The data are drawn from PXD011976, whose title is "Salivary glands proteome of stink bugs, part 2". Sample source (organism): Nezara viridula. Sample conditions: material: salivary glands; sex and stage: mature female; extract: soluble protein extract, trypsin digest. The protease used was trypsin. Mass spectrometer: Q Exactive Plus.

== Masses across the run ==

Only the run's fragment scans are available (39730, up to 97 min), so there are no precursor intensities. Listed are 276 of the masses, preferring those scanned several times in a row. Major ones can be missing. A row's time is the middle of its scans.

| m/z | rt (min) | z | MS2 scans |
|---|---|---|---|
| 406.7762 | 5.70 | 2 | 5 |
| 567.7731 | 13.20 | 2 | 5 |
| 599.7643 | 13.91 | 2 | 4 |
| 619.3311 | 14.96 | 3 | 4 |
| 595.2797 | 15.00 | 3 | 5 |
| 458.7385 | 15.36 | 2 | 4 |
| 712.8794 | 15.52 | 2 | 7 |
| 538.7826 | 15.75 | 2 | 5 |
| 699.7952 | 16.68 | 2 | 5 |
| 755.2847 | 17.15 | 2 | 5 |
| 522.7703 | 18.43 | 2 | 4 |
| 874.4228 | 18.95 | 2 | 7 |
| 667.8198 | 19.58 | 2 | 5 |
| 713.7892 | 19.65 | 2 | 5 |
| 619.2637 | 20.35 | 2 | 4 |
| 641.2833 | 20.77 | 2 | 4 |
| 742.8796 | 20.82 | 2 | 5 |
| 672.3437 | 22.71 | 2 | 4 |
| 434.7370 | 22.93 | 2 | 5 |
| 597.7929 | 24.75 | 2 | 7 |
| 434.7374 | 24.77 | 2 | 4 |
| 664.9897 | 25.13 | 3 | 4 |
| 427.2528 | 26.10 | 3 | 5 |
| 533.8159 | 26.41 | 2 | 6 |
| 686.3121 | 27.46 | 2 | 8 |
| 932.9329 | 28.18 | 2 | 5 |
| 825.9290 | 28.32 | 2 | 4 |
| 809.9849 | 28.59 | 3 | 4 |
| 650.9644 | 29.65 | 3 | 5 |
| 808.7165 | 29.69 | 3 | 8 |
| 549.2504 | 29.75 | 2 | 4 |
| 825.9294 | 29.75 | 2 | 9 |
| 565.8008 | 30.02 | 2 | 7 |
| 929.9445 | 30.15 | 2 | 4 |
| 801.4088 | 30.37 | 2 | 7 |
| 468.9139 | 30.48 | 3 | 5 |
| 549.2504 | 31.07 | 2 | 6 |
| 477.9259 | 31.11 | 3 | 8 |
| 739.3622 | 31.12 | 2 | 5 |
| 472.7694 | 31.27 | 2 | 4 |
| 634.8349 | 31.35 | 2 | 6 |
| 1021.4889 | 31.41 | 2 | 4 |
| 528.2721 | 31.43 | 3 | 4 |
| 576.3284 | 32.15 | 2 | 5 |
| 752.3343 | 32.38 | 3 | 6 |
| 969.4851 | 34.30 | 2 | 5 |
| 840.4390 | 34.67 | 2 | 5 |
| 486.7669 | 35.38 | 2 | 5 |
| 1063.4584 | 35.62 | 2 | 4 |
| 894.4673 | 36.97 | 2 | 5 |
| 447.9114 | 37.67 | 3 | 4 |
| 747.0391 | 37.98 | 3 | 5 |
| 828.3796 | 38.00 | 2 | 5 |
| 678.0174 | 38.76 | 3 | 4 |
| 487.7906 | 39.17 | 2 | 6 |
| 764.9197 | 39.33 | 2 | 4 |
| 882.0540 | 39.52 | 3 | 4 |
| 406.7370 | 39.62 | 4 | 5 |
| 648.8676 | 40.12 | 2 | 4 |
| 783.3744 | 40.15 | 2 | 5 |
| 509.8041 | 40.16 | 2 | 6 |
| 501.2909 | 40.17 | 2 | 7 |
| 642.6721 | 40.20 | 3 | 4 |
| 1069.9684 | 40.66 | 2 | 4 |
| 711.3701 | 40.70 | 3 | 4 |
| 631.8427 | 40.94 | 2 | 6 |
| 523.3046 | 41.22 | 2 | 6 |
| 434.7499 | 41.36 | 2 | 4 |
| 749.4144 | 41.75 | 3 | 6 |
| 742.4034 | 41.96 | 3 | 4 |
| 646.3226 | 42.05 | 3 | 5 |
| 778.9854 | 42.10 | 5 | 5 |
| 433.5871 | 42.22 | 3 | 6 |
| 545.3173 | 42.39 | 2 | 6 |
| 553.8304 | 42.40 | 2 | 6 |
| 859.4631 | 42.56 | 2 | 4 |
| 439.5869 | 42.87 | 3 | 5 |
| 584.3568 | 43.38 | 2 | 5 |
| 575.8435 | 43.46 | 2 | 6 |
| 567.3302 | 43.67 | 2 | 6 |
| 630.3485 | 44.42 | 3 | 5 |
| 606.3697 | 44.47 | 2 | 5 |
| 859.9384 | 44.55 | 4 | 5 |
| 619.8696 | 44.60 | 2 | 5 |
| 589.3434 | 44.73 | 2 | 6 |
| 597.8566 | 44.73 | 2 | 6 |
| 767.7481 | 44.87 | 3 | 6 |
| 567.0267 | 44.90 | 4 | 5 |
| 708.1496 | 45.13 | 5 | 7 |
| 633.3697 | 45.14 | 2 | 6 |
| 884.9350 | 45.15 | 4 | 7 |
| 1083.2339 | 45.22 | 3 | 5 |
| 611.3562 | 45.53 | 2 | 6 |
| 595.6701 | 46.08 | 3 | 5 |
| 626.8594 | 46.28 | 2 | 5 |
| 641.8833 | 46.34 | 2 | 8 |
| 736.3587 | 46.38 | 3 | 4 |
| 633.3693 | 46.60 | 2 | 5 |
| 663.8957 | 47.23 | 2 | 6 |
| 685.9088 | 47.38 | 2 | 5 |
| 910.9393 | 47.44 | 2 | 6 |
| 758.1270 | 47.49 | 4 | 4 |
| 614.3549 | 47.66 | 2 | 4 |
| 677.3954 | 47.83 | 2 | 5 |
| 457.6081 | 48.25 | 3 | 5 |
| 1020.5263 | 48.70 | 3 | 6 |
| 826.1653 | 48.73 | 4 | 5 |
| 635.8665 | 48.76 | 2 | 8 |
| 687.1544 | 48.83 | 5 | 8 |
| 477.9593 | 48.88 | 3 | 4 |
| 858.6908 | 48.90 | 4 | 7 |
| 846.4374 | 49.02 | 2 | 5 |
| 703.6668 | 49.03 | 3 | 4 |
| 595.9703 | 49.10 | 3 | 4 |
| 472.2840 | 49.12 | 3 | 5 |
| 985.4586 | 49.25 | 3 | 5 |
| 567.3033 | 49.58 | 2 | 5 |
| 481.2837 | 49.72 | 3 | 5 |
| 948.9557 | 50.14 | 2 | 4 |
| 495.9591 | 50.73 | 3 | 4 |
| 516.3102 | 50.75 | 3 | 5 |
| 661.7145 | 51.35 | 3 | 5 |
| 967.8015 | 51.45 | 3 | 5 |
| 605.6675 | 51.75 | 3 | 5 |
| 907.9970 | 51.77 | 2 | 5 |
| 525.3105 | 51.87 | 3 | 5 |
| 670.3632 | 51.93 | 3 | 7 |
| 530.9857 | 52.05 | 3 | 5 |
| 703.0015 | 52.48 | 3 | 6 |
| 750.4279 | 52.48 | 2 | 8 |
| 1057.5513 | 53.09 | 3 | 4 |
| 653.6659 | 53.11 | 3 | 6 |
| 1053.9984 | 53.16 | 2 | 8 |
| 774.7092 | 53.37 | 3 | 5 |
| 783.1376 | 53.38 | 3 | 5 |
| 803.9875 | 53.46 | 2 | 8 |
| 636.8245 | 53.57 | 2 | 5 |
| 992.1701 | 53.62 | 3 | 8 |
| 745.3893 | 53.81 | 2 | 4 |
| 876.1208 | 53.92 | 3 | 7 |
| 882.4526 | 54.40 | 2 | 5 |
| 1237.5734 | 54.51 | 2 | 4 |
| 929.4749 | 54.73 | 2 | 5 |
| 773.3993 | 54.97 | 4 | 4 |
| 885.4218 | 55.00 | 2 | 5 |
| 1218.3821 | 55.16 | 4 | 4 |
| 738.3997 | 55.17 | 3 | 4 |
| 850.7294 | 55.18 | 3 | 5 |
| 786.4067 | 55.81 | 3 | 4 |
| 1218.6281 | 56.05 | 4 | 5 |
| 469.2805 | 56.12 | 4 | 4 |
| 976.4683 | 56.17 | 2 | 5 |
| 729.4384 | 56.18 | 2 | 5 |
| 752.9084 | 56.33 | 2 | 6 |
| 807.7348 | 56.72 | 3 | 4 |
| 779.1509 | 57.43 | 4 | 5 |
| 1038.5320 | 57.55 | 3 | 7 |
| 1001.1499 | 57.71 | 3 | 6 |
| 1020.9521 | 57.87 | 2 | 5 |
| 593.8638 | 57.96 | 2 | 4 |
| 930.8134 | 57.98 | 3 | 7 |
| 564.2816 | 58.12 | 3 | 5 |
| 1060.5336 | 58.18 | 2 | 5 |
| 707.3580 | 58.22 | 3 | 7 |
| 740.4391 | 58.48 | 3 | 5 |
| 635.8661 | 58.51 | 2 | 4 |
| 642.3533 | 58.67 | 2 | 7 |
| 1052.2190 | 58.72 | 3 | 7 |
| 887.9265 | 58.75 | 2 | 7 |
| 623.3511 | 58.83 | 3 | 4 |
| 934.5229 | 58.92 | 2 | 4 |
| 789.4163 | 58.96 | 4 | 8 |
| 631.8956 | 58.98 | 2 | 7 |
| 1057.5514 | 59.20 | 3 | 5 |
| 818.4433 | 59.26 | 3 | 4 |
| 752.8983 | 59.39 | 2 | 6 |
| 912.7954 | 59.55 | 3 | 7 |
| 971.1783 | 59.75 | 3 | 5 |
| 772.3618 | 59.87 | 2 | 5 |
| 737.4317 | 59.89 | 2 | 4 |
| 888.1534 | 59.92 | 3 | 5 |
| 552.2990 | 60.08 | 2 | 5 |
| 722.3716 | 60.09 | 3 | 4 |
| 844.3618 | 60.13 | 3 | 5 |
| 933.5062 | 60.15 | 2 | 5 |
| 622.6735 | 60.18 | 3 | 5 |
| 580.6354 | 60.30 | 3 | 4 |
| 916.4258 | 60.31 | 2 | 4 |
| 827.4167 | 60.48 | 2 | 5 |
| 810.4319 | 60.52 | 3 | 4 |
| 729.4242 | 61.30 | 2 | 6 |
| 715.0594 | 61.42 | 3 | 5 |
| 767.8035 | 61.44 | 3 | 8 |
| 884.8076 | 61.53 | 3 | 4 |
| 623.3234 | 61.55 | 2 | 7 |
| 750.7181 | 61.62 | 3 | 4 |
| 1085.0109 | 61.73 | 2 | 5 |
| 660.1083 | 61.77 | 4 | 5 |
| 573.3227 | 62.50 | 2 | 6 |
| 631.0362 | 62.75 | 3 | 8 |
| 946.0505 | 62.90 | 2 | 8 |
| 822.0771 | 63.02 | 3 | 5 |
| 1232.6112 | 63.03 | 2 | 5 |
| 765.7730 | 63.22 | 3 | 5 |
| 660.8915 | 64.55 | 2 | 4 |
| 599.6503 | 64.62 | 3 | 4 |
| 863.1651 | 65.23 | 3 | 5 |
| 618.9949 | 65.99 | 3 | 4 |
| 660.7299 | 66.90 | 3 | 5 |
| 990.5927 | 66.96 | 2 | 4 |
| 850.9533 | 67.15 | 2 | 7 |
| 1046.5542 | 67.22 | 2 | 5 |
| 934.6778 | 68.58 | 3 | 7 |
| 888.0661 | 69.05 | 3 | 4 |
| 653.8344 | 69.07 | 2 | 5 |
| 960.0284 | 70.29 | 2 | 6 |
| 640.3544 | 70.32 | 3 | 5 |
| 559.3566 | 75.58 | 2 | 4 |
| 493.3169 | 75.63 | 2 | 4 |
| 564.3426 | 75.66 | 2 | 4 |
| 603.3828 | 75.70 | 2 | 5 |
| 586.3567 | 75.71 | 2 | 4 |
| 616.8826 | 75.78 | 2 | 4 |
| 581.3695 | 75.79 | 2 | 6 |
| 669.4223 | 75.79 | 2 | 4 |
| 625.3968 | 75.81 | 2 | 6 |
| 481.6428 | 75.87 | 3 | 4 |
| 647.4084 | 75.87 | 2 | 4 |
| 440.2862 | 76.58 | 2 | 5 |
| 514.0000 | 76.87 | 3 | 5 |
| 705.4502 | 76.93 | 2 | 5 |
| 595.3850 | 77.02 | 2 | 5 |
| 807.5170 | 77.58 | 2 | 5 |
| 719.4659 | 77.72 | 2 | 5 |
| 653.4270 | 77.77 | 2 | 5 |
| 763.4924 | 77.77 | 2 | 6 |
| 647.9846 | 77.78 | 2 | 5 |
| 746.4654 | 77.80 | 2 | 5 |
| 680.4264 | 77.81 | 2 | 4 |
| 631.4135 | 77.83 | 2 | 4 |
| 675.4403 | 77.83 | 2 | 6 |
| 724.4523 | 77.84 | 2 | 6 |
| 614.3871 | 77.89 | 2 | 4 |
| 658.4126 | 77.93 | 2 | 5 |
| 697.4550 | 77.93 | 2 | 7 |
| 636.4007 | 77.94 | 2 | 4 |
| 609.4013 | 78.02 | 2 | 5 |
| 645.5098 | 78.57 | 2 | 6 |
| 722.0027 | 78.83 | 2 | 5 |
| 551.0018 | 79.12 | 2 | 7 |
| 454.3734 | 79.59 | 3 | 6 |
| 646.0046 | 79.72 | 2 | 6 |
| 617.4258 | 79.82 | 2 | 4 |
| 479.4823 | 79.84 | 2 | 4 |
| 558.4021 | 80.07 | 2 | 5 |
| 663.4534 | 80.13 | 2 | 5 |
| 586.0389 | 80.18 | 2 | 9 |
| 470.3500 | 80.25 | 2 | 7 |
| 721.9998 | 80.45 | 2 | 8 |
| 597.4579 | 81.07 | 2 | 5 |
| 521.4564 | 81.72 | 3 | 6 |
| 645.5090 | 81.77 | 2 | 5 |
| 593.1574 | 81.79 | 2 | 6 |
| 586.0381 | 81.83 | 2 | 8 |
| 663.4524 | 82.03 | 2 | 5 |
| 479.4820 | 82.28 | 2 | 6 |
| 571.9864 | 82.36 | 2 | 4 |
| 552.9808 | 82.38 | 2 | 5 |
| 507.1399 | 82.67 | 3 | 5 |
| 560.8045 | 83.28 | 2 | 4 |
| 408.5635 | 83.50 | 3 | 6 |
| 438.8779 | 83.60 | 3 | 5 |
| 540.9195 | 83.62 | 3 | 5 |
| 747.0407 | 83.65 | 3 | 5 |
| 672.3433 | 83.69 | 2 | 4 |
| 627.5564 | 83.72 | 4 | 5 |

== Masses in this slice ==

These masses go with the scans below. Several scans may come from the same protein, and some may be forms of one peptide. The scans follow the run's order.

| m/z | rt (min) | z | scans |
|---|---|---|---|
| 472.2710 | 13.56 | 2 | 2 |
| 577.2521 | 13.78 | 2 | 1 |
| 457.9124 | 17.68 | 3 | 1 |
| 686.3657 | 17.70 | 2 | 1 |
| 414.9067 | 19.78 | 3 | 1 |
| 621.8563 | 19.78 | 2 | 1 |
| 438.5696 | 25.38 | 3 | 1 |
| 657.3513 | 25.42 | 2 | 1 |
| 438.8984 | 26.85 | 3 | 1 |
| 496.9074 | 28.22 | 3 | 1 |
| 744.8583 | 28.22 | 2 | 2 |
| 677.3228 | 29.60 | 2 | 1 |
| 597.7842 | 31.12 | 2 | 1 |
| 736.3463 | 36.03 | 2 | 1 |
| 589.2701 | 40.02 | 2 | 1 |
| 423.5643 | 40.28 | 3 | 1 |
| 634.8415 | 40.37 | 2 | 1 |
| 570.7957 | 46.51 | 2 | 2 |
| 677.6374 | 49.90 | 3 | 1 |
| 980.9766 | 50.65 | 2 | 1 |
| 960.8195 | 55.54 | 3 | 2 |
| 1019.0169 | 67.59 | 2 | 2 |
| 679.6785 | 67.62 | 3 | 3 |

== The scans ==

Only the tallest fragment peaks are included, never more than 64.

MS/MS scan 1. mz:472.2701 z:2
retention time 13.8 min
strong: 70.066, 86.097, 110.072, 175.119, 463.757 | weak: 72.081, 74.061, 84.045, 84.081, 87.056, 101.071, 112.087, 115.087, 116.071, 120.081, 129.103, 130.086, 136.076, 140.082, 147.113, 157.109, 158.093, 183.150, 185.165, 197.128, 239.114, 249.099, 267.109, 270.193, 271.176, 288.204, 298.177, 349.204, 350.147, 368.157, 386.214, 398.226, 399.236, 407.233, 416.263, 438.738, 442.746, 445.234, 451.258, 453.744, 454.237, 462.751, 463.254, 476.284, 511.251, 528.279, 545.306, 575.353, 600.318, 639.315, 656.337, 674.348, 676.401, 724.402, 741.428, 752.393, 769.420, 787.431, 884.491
Interpreted peaks: y1 175.119, y2 288.204, y3 416.263, y4 545.306, y5 674.348, y6 787.431, b2 270.193, b3 399.236, b4 528.279, b5 656.337, b6 769.420, y1-H2O 157.109, y1-NH3 158.093, y2-NH3 271.176, b4-NH3 511.251, b5-NH3 639.315, b6-NH3 752.393, a6 741.428, p-NH3++ 463.757, E-H2O immonium 84.045, L/I immonium 86.097, Q immonium 101.071, R-NH3 immonium 112.087
Suggested sequence: RLEEQLR 99%
Protein: Moesin/ezrin/radixin homolog 1 (NEZAVI_LOCUS10805, A0A9P0HGV9)

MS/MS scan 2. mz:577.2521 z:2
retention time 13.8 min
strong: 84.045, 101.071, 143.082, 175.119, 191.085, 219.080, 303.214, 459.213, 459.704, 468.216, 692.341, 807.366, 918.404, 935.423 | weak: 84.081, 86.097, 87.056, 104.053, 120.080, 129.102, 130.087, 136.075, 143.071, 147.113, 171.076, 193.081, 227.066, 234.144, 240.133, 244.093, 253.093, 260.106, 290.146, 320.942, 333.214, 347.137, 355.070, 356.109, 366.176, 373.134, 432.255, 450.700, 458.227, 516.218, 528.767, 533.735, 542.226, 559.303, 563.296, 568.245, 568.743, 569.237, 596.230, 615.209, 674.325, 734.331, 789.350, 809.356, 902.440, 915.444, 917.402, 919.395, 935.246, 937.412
Interpreted peaks: y1 175.119, y2 303.214, y3 432.255, y4 563.296, y5 692.341, y6 807.366, y7 935.423, y7++ 468.216, y8++ 533.735, b2 219.080, b3 347.137, y5-H2O 674.325, y6-H2O 789.350, y7-NH3 918.404, y7-H2O++ 459.213, y7-NH3++ 459.704, a2 191.085, p-H2O++ 568.245, p-NH3++ 568.743, internal QD 244.093, internal MQ 260.106, internal QDE 373.134, E-H2O immonium 84.045, K-NH3 immonium 84.081, Q immonium 101.071, M immonium 104.053
Suggested sequence: SMQDEMEKR 99%
Protein: Moesin/ezrin/radixin homolog 1 (NEZAVI_LOCUS10805, A0A9P0HGV9)
Further peaks fit a co-eluting peptide: DHLDDPEVSK [z=2] - y1 147.113, y2 234.144, b2 253.093, y3 333.214, b3 366.176, b5 596.230, y8 902.440

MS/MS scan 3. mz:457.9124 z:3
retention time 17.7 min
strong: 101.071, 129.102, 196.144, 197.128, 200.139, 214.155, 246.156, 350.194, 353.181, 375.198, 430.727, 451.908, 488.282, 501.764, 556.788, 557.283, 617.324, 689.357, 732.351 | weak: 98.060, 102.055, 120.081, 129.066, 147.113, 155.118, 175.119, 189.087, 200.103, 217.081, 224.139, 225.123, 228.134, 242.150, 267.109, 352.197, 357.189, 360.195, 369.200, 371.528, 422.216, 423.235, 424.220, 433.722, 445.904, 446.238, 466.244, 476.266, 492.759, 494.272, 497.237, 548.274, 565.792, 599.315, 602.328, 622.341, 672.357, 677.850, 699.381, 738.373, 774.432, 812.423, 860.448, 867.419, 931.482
Interpreted peaks: y1 175.119, y2 246.156, y3 375.198, y4 488.282, y5 617.324, y6 732.351, y7 860.448, y7++ 430.727, y8 931.482, y8++ 466.244, y9++ 501.764, y10++ 565.792, b2 242.150, y3-H2O 357.189, y7-NH3++ 422.216, y9-H2O++ 492.759, y10-H2O++ 556.788, y10-NH3++ 557.283, b2-H2O 224.139, b2-NH3 225.123, b3-H2O 352.197, b3-NH3 353.181, b4-H2O 423.235, b4-NH3 424.220, b5-H2O 494.272, b7-NH3 738.373, b7-H2O++ 369.200, b8-NH3 867.419, b8-H2O++ 433.722, a1 101.071, a2 214.155, p-H2O+++ 451.908, internal QA 200.103, internal AK 200.139, E immonium 102.055
Suggested sequence: QLQAAKDELEAR 99%
Protein: Moesin/ezrin/radixin homolog 1 (NEZAVI_LOCUS10805, A0A9P0HGV9)

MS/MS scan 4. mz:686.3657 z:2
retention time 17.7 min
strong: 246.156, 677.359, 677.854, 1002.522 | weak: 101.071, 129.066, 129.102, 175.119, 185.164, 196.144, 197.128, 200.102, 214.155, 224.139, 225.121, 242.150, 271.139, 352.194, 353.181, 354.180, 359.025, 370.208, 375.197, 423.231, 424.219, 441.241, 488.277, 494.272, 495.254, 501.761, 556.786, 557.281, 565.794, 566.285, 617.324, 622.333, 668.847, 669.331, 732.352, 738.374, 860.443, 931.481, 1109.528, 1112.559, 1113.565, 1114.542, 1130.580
Same neutral mass as scan 3, in a different charge state and at about the same time. Shared peaks include scan 3's y3, y4, y5, y6, y7, y8, y9++ and y10++.
Interpreted peaks: y1 175.119, y2 246.156, y3 375.197, y4 488.277, y5 617.324, y6 732.352, y7 860.443, y8 931.481, y9 1002.522, y9++ 501.761, y10 1130.580, y10++ 565.794, y11++ 622.333, b2 242.150, b3 370.208, b4 441.241, y10-H2O 1112.559, y10-NH3 1113.565, y10-H2O++ 556.786, y10-NH3++ 557.281, b2-H2O 224.139, b2-NH3 225.121, b3-H2O 352.194, b3-NH3 353.181, b4-H2O 423.231, b4-NH3 424.219, b5-H2O 494.272, b5-NH3 495.254, b7-NH3 738.374, a1 101.071, a2 214.155, p-H2O++ 677.359, p-NH3++ 677.854, internal QA 200.102, internal QAA 271.139
Suggested sequence: QLQAAKDELEAR 99%
Protein: Moesin/ezrin/radixin homolog 1 (NEZAVI_LOCUS10805, A0A9P0HGV9)

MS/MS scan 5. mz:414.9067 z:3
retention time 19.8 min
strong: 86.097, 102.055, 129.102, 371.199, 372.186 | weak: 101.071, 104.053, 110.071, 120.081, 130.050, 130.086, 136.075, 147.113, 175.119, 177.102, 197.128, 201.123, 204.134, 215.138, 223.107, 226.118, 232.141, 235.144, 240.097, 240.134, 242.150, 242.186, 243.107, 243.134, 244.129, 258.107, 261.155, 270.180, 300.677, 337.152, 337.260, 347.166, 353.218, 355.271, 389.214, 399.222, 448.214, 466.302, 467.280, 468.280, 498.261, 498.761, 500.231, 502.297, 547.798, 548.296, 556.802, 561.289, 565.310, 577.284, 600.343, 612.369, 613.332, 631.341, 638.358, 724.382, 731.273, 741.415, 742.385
Interpreted peaks: y1 147.113, y2 261.155, y3 389.214, y4 502.297, y5 631.341, y9++ 565.310, b2 242.186, b3 355.271, b5 612.369, b6 741.415, y1-H2O 129.102, y1-NH3 130.086, y2-NH3 244.129, y3-NH3 372.186, y5-H2O 613.332, y6-H2O++ 371.199, y9-NH3++ 556.802, b3-H2O 337.260, b4-H2O 466.302, b6-NH3 724.382, internal LE-CO 215.138, internal EQ-H2O 240.097, internal IQ 242.150, internal QN 243.107, internal LE 243.134, internal EQ 258.107, internal LEQE 500.231, L/I immonium 86.097, Q immonium 101.071, E immonium 102.055
Suggested sequence: LKLEQEIQNK 99%
Protein: Moesin/ezrin/radixin homolog 1 (NEZAVI_LOCUS10805, A0A9P0HGV9)

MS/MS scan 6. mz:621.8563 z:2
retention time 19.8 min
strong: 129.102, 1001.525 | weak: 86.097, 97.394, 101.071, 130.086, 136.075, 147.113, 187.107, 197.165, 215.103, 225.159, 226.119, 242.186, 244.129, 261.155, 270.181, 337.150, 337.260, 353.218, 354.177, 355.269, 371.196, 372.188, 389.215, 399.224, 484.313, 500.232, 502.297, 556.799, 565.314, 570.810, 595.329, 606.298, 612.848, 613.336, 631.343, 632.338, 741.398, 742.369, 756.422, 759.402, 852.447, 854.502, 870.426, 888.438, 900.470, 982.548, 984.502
Same neutral mass as scan 5, in a different charge state and at about the same time. Shared peaks include scan 5's b2, b3, y1, y2, y3, y4, y5 and y9++.
Interpreted peaks: y1 147.113, y2 261.155, y3 389.215, y4 502.297, y5 631.343, y6 759.402, y7 888.438, y8 1001.525, y9++ 565.314, b2 242.186, b3 355.269, b4 484.313, b7 854.502, b8 982.548, y1-H2O 129.102, y1-NH3 130.086, y2-NH3 244.129, y3-NH3 372.188, y6-H2O 741.398, y6-NH3 742.369, y6-H2O++ 371.196, y7-H2O 870.426, y8-NH3 984.502, y9-NH3++ 556.799, b2-NH3 225.159, b3-H2O 337.260, p-H2O++ 612.848, p-NH3++ 613.336, internal LEQE 500.232, L/I immonium 86.097, Q immonium 101.071
Suggested sequence: LKLEQEIQNK 99%
Protein: Moesin/ezrin/radixin homolog 1 (NEZAVI_LOCUS10805, A0A9P0HGV9)

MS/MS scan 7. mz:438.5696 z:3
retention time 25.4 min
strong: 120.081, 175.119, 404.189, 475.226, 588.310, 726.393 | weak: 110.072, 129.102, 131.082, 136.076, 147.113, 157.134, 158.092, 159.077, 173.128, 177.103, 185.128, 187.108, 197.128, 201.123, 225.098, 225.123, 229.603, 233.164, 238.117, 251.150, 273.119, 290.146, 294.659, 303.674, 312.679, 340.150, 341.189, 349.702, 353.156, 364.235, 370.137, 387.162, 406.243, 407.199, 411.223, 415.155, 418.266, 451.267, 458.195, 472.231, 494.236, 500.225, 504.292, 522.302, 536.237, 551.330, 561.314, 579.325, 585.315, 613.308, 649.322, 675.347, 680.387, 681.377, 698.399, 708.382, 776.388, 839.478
Interpreted peaks: y1 175.119, y2 290.146, y3 404.189, y4 475.226, y4++ 238.117, y5 588.310, y5++ 294.659, b3 364.235, b4 451.267, b5 522.302, b6 579.325, b7 726.393, b8 839.478, y1-NH3 158.092, y2-NH3 273.119, y3-NH3 387.162, y4-NH3 458.195, y4-NH3++ 229.603, b5-H2O 504.292, b6-H2O 561.314, b7-H2O 708.382, a6 551.330, a7 698.399, internal SA-CO 131.082, internal LA-CO 157.134, internal SA 159.077, internal LA 185.128, internal HS 225.098, internal LH 251.150, internal HSAG 353.156, H immonium 110.072, F immonium 120.081
Suggested sequence: LLHSAGFLANDR 99%
Protein: Moesin/ezrin/radixin homolog 1 (NEZAVI_LOCUS10805, A0A9P0HGV9)

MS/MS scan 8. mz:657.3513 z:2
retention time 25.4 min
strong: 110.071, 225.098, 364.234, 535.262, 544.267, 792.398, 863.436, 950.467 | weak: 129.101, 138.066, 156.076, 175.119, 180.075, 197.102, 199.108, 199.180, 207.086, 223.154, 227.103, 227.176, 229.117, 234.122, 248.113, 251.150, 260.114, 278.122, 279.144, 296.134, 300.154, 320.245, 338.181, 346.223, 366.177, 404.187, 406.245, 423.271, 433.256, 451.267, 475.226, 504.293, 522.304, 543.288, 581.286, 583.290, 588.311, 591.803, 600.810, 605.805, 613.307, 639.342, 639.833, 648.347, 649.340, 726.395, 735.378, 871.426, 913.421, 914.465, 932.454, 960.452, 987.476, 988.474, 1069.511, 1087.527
The same neutral mass as scan 7, at another charge and at about the same time. The peaks in common include scan 7's b3, b4, b5, b7, y1, y3, y4 and y5.
Interpreted peaks: y1 175.119, y3 404.187, y4 475.226, y5 588.311, y6 735.378, y7 792.398, y8 863.436, y9 950.467, y10 1087.527, y10++ 544.267, y11++ 600.810, b2 227.176, b3 364.234, b4 451.267, b5 522.304, b7 726.395, y9-H2O 932.454, y10-H2O 1069.511, y10-H2O++ 535.262, y11-H2O++ 591.803, b3-H2O 346.223, b4-H2O 433.256, b5-H2O 504.293, a2 199.180, a4 423.271, p-H2O++ 648.347, internal HS-CO 197.102, internal HS-H2O 207.086, internal LH-CO 223.154, internal HS 225.098, internal LH 251.150, internal HSA 296.134, internal LHS 338.181, H immonium 110.071
Suggested sequence: LLHSAGFLANDR 99%
Protein: Moesin/ezrin/radixin homolog 1 (NEZAVI_LOCUS10805, A0A9P0HGV9)

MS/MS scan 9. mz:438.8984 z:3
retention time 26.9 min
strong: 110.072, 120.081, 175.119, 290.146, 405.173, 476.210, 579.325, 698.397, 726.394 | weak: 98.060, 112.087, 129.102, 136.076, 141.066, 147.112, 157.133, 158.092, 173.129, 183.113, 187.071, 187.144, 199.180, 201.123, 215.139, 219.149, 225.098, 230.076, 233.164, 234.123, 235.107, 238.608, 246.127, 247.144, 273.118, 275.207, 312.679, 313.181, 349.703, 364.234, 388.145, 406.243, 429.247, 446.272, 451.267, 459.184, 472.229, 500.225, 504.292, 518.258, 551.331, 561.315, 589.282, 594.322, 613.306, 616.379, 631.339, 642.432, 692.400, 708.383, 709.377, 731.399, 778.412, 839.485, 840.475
Against scan 8, the neutral mass is about 0.99 Da heavier. Recurring here: that scan's b3, b4, b7 and y1. Moved by the same mass: scan 8's y3 to 405.173, y4 to 476.210.
Interpreted peaks: y1 175.119, y2 290.146, y3 405.173, y4 476.210, y4++ 238.608, b3 364.234, b4 451.267, b6 579.325, b7 726.394, b8 839.485, y1-NH3 158.092, y2-NH3 273.118, y3-NH3 388.145, y4-NH3 459.184, b5-H2O 504.292, b6-H2O 561.315, b7-H2O 708.383, a2 199.180, a6 551.331, a7 698.397, internal AN(deam) 187.071, internal HS 225.098, H immonium 110.072, R-NH3 immonium 112.087, F immonium 120.081
Suggested sequence: LLHSAGFLAN(deam)DR 99%
Protein: Moesin/ezrin/radixin homolog 1 (NEZAVI_LOCUS10805, A0A9P0HGV9)

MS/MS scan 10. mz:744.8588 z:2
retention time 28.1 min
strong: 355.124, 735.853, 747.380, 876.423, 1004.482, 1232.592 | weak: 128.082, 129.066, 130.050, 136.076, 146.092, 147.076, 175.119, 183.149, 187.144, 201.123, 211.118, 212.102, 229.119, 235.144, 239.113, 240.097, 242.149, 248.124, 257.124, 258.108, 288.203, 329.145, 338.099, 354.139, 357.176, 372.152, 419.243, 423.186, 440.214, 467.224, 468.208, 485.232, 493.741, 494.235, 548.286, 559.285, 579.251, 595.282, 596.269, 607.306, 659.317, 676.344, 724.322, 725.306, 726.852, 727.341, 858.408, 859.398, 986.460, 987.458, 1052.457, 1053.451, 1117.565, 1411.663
Interpreted peaks: y1 175.119, y2 288.203, y3 419.243, y4 548.286, y5 676.344, y6 747.380, y7 876.423, y8 1004.482, y9 1117.565, y9++ 559.285, y10 1232.592, b2 257.124, b3 372.152, b4 485.232, y5-NH3 659.317, y7-H2O 858.408, y7-NH3 859.398, y8-NH3 987.458, y8-H2O++ 493.741, y8-NH3++ 494.235, b2-H2O 239.113, b2-NH3 240.097, b3-H2O 354.139, b3-NH3 355.124, b4-H2O 467.224, b4-NH3 468.208, b5-H2O 595.282, b5-NH3 596.269, b6-H2O 724.322, b6-NH3 725.306, b9-H2O 1052.457, b9-NH3 1053.451, p-H2O++ 735.853, internal DL-CO 201.123, internal DL 229.119, internal LQ 242.149, internal QE 258.108, internal QEA 329.145, internal QDL 357.176
Suggested sequence: QQDLQEAQEMIR 99%
Protein: Moesin/ezrin/radixin homolog 1 (NEZAVI_LOCUS10805, A0A9P0HGV9)

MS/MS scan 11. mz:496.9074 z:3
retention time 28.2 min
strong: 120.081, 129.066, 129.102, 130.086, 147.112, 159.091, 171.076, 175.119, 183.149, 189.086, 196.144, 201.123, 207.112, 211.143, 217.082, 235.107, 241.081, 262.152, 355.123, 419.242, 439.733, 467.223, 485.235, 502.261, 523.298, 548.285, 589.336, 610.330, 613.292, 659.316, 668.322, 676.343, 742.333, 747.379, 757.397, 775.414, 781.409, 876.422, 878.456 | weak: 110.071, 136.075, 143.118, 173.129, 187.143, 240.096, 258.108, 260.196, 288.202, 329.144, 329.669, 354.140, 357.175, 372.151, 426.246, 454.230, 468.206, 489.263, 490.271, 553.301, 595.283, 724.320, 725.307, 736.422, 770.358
Same neutral mass as scan 10, in a different charge state and at about the same time. The peaks in common include scan 10's b4, y1, y2, y3, y4, y5, y6 and y7.
Interpreted peaks: y1 175.119, y2 288.202, y3 419.242, y4 548.285, y5 676.343, y6 747.379, y7 876.422, b3 372.151, b4 485.235, b5 613.292, b6 742.333, y5-NH3 659.316, y5-H2O++ 329.669, b2-NH3 240.096, b3-H2O 354.140, b3-NH3 355.123, b4-H2O 467.223, b4-NH3 468.206, b5-H2O 595.283, b6-H2O 724.320, b6-NH3 725.307, internal QEA 329.144, internal QDL 357.175
Suggested sequence: QQDLQEAQEMIR 99%
Protein: Moesin/ezrin/radixin homolog 1 (NEZAVI_LOCUS10805, A0A9P0HGV9)

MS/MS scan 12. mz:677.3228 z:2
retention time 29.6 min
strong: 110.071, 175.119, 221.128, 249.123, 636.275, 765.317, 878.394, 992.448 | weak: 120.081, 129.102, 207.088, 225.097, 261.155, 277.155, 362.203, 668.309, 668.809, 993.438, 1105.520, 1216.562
Interpreted peaks: y3 261.155, y7 636.275, y8 765.317, y9 878.394, y10 992.448, y11 1105.520, b2 249.123, b3 362.203, y1-H2O 129.102, a2 221.128, p-H2O++ 668.309, p-NH3++ 668.809, F immonium 120.081
Suggested sequence: TFINLESC(cam)GAGGK 90%
Protein: FXNA-like protease (NEZAVI_LOCUS4172, A0A9P0GZK0)

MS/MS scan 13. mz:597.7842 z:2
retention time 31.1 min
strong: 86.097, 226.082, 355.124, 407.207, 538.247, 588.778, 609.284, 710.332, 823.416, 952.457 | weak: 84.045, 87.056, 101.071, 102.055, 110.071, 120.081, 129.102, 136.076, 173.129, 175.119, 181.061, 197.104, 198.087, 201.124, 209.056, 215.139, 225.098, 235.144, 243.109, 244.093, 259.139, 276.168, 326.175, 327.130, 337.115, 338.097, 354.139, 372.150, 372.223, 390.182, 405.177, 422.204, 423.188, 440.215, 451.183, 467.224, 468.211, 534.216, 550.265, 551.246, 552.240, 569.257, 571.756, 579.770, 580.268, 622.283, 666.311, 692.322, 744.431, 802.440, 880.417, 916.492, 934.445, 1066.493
Interpreted peaks: y1 175.119, y2 276.168, y3 407.207, y4 538.247, y5 609.284, y6 710.332, y7 823.416, y8 952.457, y9 1066.493, b2 243.109, b3 372.150, y2-NH3 259.139, y3-NH3 390.182, y6-H2O 692.322, y8-H2O 934.445, b2-H2O 225.098, b2-NH3 226.082, b3-H2O 354.139, b3-NH3 355.124, b4-H2O 467.224, b4-NH3 468.211, b5-NH3 569.257, a1 101.071, p-H2O++ 588.778, internal LT 215.139, internal NE 244.093, E-H2O immonium 84.045, L/I immonium 86.097, N immonium 87.056, E immonium 102.055
Suggested sequence: QNELTAMMTR 99%
Protein: Moesin/ezrin/radixin homolog 1 (NEZAVI_LOCUS10805, A0A9P0HGV9)

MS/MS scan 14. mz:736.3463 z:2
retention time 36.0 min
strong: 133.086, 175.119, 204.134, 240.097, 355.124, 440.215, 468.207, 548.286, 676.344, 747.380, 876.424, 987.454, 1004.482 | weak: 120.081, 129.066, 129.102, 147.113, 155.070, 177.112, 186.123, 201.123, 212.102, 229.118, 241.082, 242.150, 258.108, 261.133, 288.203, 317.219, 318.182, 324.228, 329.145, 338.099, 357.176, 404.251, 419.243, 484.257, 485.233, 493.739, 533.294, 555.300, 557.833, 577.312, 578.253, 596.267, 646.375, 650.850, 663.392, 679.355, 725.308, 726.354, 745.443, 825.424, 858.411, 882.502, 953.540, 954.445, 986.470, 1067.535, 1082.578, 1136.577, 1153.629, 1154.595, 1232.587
Compared with scan 11, the neutral mass is about 17.02 Da lighter. Recurring here: scan 11's y1, y2, y3, y4, y5, y6 and y7. Shifted by that mass: that scan's b3 to 355.124, b4 to 468.207, b5 to 596.267, b6 to 725.308.
Interpreted peaks: y1 175.119, y2 288.203, y3 419.243, y4 548.286, y5 676.344, y6 747.380, y7 876.424, y8 1004.482, y10 1232.587, b2 240.097, b3 355.124, b4 468.207, b5 596.267, b6 725.308, y7-H2O 858.411, y8-H2O 986.470, y8-NH3 987.454, y8-H2O++ 493.739, b3-NH3 338.099, b5-H2O 578.253, a2 212.102, a4 440.215, internal DL-CO 201.123, internal DL 229.118, internal LQ 242.150, internal QE 258.108, internal QEA 329.145, internal QDL 357.176, internal QDLQ 485.233
Suggested sequence: (pyro)-QQDLQEAQEMIR 99%
Protein: Moesin/ezrin/radixin homolog 1 (NEZAVI_LOCUS10805, A0A9P0HGV9)

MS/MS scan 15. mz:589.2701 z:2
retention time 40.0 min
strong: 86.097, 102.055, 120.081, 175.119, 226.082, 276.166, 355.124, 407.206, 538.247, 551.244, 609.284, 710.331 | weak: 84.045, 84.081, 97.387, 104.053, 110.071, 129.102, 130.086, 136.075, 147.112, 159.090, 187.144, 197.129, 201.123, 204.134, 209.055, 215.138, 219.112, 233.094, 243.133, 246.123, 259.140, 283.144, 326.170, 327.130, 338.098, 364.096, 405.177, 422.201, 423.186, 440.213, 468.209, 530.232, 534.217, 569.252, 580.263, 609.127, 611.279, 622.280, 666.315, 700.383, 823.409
Compared with scan 13, the neutral mass is about 17.03 Da lighter. Shared peaks include that scan's y1, y2, y3, y4, y5, y6 and y7. Shifted by that mass: that scan's b2 to 226.082, b3 to 355.124.
Interpreted peaks: y1 175.119, y2 276.166, y3 407.206, y4 538.247, y5 609.284, y6 710.331, y7 823.409, b2 226.082, b3 355.124, b4 468.209, b5 569.252, y2-NH3 259.140, b2-NH3 209.055, b3-NH3 338.098, b5-H2O 551.244, b6-H2O 622.280, a1 84.045, a3 327.130, a4 440.213, p-H2O++ 580.263, internal LT-CO 187.144, internal LT-H2O 197.129, internal LT 215.138, internal MT 233.094, internal EL 243.133, L/I immonium 86.097, E immonium 102.055, M immonium 104.053
Suggested sequence: (pyro)-QNELTAMMTR 99%
Protein: Moesin/ezrin/radixin homolog 1 (NEZAVI_LOCUS10805, A0A9P0HGV9)

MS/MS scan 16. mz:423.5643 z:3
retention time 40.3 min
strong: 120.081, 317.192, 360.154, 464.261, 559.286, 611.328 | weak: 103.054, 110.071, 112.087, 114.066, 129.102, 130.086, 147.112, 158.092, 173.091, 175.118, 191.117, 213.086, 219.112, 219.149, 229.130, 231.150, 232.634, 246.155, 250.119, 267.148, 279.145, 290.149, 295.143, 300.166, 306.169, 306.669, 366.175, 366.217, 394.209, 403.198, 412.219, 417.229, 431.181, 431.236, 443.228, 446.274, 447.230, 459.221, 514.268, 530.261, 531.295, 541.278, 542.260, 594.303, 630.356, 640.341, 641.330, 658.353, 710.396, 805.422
Interpreted peaks: y1 175.118, y2 246.155, y3 317.192, y4 464.261, y4++ 232.634, y5 611.328, y5++ 306.169, y6 710.396, b4 412.219, b5 559.286, b6 658.353, b7 805.422, y1-NH3 158.092, y2-NH3 229.130, y3-NH3 300.166, y4-NH3 447.230, y5-NH3 594.303, b4-H2O 394.209, b5-H2O 541.278, b5-NH3 542.260, b6-H2O 640.341, b6-NH3 641.330, a5 531.295, a6 630.356, internal FA-CO 191.117, internal PD 213.086, internal FA 219.112, internal FF-CO 267.148, internal FAA 290.149, internal FF 295.143, internal PDF 360.154, internal PDFV 459.221, R-NH3 immonium 112.087, F immonium 120.081
Suggested sequence: KAPDFVFFAAR 99%
Protein: Moesin/ezrin/radixin homolog 1 (NEZAVI_LOCUS10805, A0A9P0HGV9)

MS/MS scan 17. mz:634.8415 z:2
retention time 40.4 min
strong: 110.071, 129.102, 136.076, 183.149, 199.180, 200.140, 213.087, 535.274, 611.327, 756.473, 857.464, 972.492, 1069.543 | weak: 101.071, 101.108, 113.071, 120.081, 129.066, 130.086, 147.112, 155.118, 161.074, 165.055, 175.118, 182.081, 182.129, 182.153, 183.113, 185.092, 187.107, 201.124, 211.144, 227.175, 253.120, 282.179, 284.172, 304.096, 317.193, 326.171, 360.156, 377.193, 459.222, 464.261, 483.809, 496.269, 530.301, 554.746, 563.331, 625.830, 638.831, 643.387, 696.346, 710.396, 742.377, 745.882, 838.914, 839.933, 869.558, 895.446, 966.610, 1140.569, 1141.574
Same neutral mass as scan 16, at another charge and at about the same time. The peaks in common include scan 16's y1, y3, y4, y5 and y6.
Interpreted peaks: y1 175.118, y3 317.193, y4 464.261, y5 611.327, y6 710.396, y7 857.464, y8 972.492, y9 1069.543, y9++ 535.274, b2 200.140, b2-H2O 182.129, b2-NH3 183.113, a1 101.108, p-H2O++ 625.830, internal PDF 360.156, internal PDFV 459.222, F immonium 120.081
Suggested sequence: KAPDFVFFAAR 99%
Protein: Moesin/ezrin/radixin homolog 1 (NEZAVI_LOCUS10805, A0A9P0HGV9)

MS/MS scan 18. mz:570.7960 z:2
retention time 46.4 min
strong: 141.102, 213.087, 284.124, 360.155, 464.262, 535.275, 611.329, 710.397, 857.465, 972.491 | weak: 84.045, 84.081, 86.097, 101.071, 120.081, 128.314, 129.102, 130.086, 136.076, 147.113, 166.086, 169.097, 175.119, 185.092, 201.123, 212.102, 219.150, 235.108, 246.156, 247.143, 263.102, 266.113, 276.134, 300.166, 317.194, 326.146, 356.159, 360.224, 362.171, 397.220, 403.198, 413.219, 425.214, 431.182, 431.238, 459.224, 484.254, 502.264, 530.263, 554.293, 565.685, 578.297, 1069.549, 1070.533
Relative to scan 17, the neutral mass is about 128.09 Da lighter. Recurring here: that scan's y3, y4, y5, y6, y7, y8, y9 and y9++.
Interpreted peaks: y1 175.119, y2 246.156, y3 317.194, y4 464.262, y5 611.329, y6 710.397, y7 857.465, y8 972.491, y9 1069.549, y9++ 535.275, b2 169.097, b3 284.124, b5 530.263, y3-NH3 300.166, b3-H2O 266.113, a2 141.102, a5 502.264, internal PD-CO 185.092, internal PD 213.087, internal FV-CO 219.150, internal DF-CO 235.108, internal FV 247.143, internal DF 263.102, internal PDF 360.155, internal DFV 362.171, internal PDFV 459.224, F immonium 120.081
Suggested sequence: APDFVFFAAR 99%
Protein: Moesin/ezrin/radixin homolog 1 (NEZAVI_LOCUS10805, A0A9P0HGV9)

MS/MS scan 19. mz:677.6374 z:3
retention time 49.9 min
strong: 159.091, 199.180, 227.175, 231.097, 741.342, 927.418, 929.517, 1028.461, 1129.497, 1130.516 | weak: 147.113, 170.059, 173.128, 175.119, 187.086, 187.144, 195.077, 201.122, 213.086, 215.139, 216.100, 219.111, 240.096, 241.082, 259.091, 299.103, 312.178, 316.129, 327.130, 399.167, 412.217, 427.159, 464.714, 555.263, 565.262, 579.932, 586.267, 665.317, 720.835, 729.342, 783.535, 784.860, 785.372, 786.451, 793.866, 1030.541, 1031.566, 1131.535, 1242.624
Interpreted peaks: y1 175.119, y2 312.178, y4 555.263, y5 741.342, y6 927.418, y7 1028.461, y8 1129.497, y8++ 565.262, y10++ 665.317, y11++ 729.342, y12++ 793.866, b2 259.091, y11-NH3++ 720.835, y12-H2O++ 784.860, y12-NH3++ 785.372, b2-H2O 241.082, b3-H2O 427.159, a2 231.097, internal SI-CO 173.128, internal IT-CO 187.144, internal SI 201.122, internal IT 215.139, internal EW 316.129, W immonium 159.091
Suggested sequence: EEWEQSITTWWNEHR 99%
Protein: Moesin/ezrin/radixin homolog 1 (NEZAVI_LOCUS10805, A0A9P0HGV9)

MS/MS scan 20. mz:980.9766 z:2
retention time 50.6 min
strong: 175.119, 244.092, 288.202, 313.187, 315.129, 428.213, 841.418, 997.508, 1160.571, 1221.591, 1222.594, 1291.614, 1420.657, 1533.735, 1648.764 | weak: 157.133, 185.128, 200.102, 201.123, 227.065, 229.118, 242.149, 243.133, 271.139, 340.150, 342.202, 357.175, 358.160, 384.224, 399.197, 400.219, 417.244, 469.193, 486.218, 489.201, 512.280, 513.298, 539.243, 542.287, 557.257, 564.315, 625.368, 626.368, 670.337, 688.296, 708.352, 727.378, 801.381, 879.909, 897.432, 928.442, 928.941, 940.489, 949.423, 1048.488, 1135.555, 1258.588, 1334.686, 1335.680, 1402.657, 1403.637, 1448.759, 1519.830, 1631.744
Interpreted peaks: y1 175.119, y2 288.202, y3 417.244, y4 564.315, y5 727.378, y6 841.418, y7 940.489, y8 997.508, y9 1160.571, y10 1291.614, y11 1420.657, y12 1533.735, y13 1648.764, b2 185.128, b3 313.187, b4 428.213, b6 670.337, b7 801.381, y3-NH3 400.219, y11-NH3 1403.637, y13-NH3 1631.744, y14-H2O++ 879.909, a2 157.133, internal AQ 200.102, internal DL-CO 201.123, internal DL 229.118, internal LE 243.133, internal QD 244.092, internal GVN 271.139, internal AQD 315.129, internal DLE-H2O 340.150, internal QDL 357.175, internal DLE 358.160, internal QDLE 486.218, internal DLEM 489.201
Suggested sequence: IAQDLEMYGVNYFEIR 99%
Protein: Moesin/ezrin/radixin homolog 1 (NEZAVI_LOCUS10805, A0A9P0HGV9)

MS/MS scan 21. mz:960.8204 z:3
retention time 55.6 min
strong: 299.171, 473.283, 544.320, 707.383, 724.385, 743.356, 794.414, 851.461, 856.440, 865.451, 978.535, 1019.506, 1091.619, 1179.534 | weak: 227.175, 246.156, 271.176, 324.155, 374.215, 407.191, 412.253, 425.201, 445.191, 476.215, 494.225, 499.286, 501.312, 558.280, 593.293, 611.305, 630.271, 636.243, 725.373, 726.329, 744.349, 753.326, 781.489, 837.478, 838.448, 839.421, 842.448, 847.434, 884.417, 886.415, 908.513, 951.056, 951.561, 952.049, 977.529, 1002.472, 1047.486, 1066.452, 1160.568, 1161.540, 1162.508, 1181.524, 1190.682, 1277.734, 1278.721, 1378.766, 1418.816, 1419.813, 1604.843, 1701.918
Interpreted peaks: y2 246.156, y3 374.215, y4 473.283, y5 544.320, y6 707.383, y7 794.414, y8 865.451, y9 978.535, y10 1091.619, y11 1190.682, y13 1378.766, y16 1701.918, y16++ 851.461, b3 299.171, b4 412.253, b5 499.286, b7 743.356, b8 856.440, b9 1019.506, b10 1179.534, y8-H2O 847.434, y16-H2O++ 842.448, b7-NH3 726.329, b8-NH3 839.421, b9-NH3 1002.472, b10-NH3 1162.508, a3 271.176, internal IL 227.175, internal PPE 324.155, internal PPET 425.201, internal LSDE 445.191, internal PPETSV 611.305
Suggested sequence: NAILSDEIYC(cam)PPETSVLLASYAVQAR 99%
Protein: Moesin/ezrin/radixin homolog 1 (NEZAVI_LOCUS10805, A0A9P0HGV9)

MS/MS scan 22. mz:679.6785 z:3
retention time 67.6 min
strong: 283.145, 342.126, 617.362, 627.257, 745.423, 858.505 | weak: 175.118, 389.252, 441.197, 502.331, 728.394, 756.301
Interpreted peaks: y1 175.118, y3 389.252, y4 502.331, y5 617.362, y6 745.423, y7 858.505, y6-NH3 728.394, a2 283.145, internal PEDV 441.197
Suggested sequence: FYPEDVADELIQDITLR 90%
Protein: Moesin/ezrin/radixin homolog 1 (NEZAVI_LOCUS10805, A0A9P0HGV9)

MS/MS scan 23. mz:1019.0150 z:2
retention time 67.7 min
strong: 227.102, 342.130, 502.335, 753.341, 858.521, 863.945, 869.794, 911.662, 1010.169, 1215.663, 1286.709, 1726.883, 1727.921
Interpreted peaks: y4 502.335, y7 858.521, y10 1215.663, y11 1286.709, y15 1726.883, y15++ 863.945, internal PE 227.102, internal PED 342.130
Suggested sequence: FYPEDVADELIQDITLR 90%
Protein: Moesin/ezrin/radixin homolog 1 (NEZAVI_LOCUS10805, A0A9P0HGV9)

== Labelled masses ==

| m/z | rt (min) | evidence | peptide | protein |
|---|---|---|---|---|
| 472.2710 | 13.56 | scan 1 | RLEEQLR | Moesin/ezrin/radixin homolog 1 (A0A9P0HGV9) |
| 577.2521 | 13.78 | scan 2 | SMQDEMEKR | Moesin/ezrin/radixin homolog 1 (A0A9P0HGV9) |
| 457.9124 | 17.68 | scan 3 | QLQAAKDELEAR | Moesin/ezrin/radixin homolog 1 (A0A9P0HGV9) |
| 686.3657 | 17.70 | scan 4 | QLQAAKDELEAR | Moesin/ezrin/radixin homolog 1 (A0A9P0HGV9) |
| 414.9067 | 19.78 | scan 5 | LKLEQEIQNK | Moesin/ezrin/radixin homolog 1 (A0A9P0HGV9) |
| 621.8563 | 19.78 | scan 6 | LKLEQEIQNK | Moesin/ezrin/radixin homolog 1 (A0A9P0HGV9) |
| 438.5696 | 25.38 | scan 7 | LLHSAGFLANDR | Moesin/ezrin/radixin homolog 1 (A0A9P0HGV9) |
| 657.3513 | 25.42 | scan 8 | LLHSAGFLANDR | Moesin/ezrin/radixin homolog 1 (A0A9P0HGV9) |
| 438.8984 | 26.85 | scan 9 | LLHSAGFLAN(deam)DR | Moesin/ezrin/radixin homolog 1 (A0A9P0HGV9) |
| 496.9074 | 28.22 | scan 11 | QQDLQEAQEMIR | Moesin/ezrin/radixin homolog 1 (A0A9P0HGV9) |
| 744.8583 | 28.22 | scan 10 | QQDLQEAQEMIR | Moesin/ezrin/radixin homolog 1 (A0A9P0HGV9) |
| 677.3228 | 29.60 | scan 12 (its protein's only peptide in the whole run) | TFINLESC(cam)GAGGK | FXNA-like protease (A0A9P0GZK0) (rests on one peptide) |
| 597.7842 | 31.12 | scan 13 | QNELTAMMTR | Moesin/ezrin/radixin homolog 1 (A0A9P0HGV9) |
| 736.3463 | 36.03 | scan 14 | (pyro)-QQDLQEAQEMIR | Moesin/ezrin/radixin homolog 1 (A0A9P0HGV9) |
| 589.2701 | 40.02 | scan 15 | (pyro)-QNELTAMMTR | Moesin/ezrin/radixin homolog 1 (A0A9P0HGV9) |
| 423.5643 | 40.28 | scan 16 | KAPDFVFFAAR | Moesin/ezrin/radixin homolog 1 (A0A9P0HGV9) |
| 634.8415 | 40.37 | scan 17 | KAPDFVFFAAR | Moesin/ezrin/radixin homolog 1 (A0A9P0HGV9) |
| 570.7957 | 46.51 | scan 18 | APDFVFFAAR | Moesin/ezrin/radixin homolog 1 (A0A9P0HGV9) |
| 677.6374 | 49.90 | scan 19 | EEWEQSITTWWNEHR | Moesin/ezrin/radixin homolog 1 (A0A9P0HGV9) |
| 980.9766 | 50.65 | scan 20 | IAQDLEMYGVNYFEIR | Moesin/ezrin/radixin homolog 1 (A0A9P0HGV9) |
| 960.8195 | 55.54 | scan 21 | NAILSDEIYC(cam)PPETSVLLASYAVQAR | Moesin/ezrin/radixin homolog 1 (A0A9P0HGV9) |
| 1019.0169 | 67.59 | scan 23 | FYPEDVADELIQDITLR | Moesin/ezrin/radixin homolog 1 (A0A9P0HGV9) |
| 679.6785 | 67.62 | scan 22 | FYPEDVADELIQDITLR | Moesin/ezrin/radixin homolog 1 (A0A9P0HGV9) |

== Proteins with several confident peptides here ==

- Scans 1, 2, 3, 4, 5, 6, 7, 8, 9, 10, 11, 13, 14, 15, 16, 17, 18, 19, 20, 21, 22 and 23: 13 peptides of Moesin/ezrin/radixin homolog 1 (NEZAVI_LOCUS10805, A0A9P0HGV9). These scans cover residues 86-102, 110-135, 142-153, 168-182, 196-211, 265-275, 348-397 and 410-419 of its 582 residues.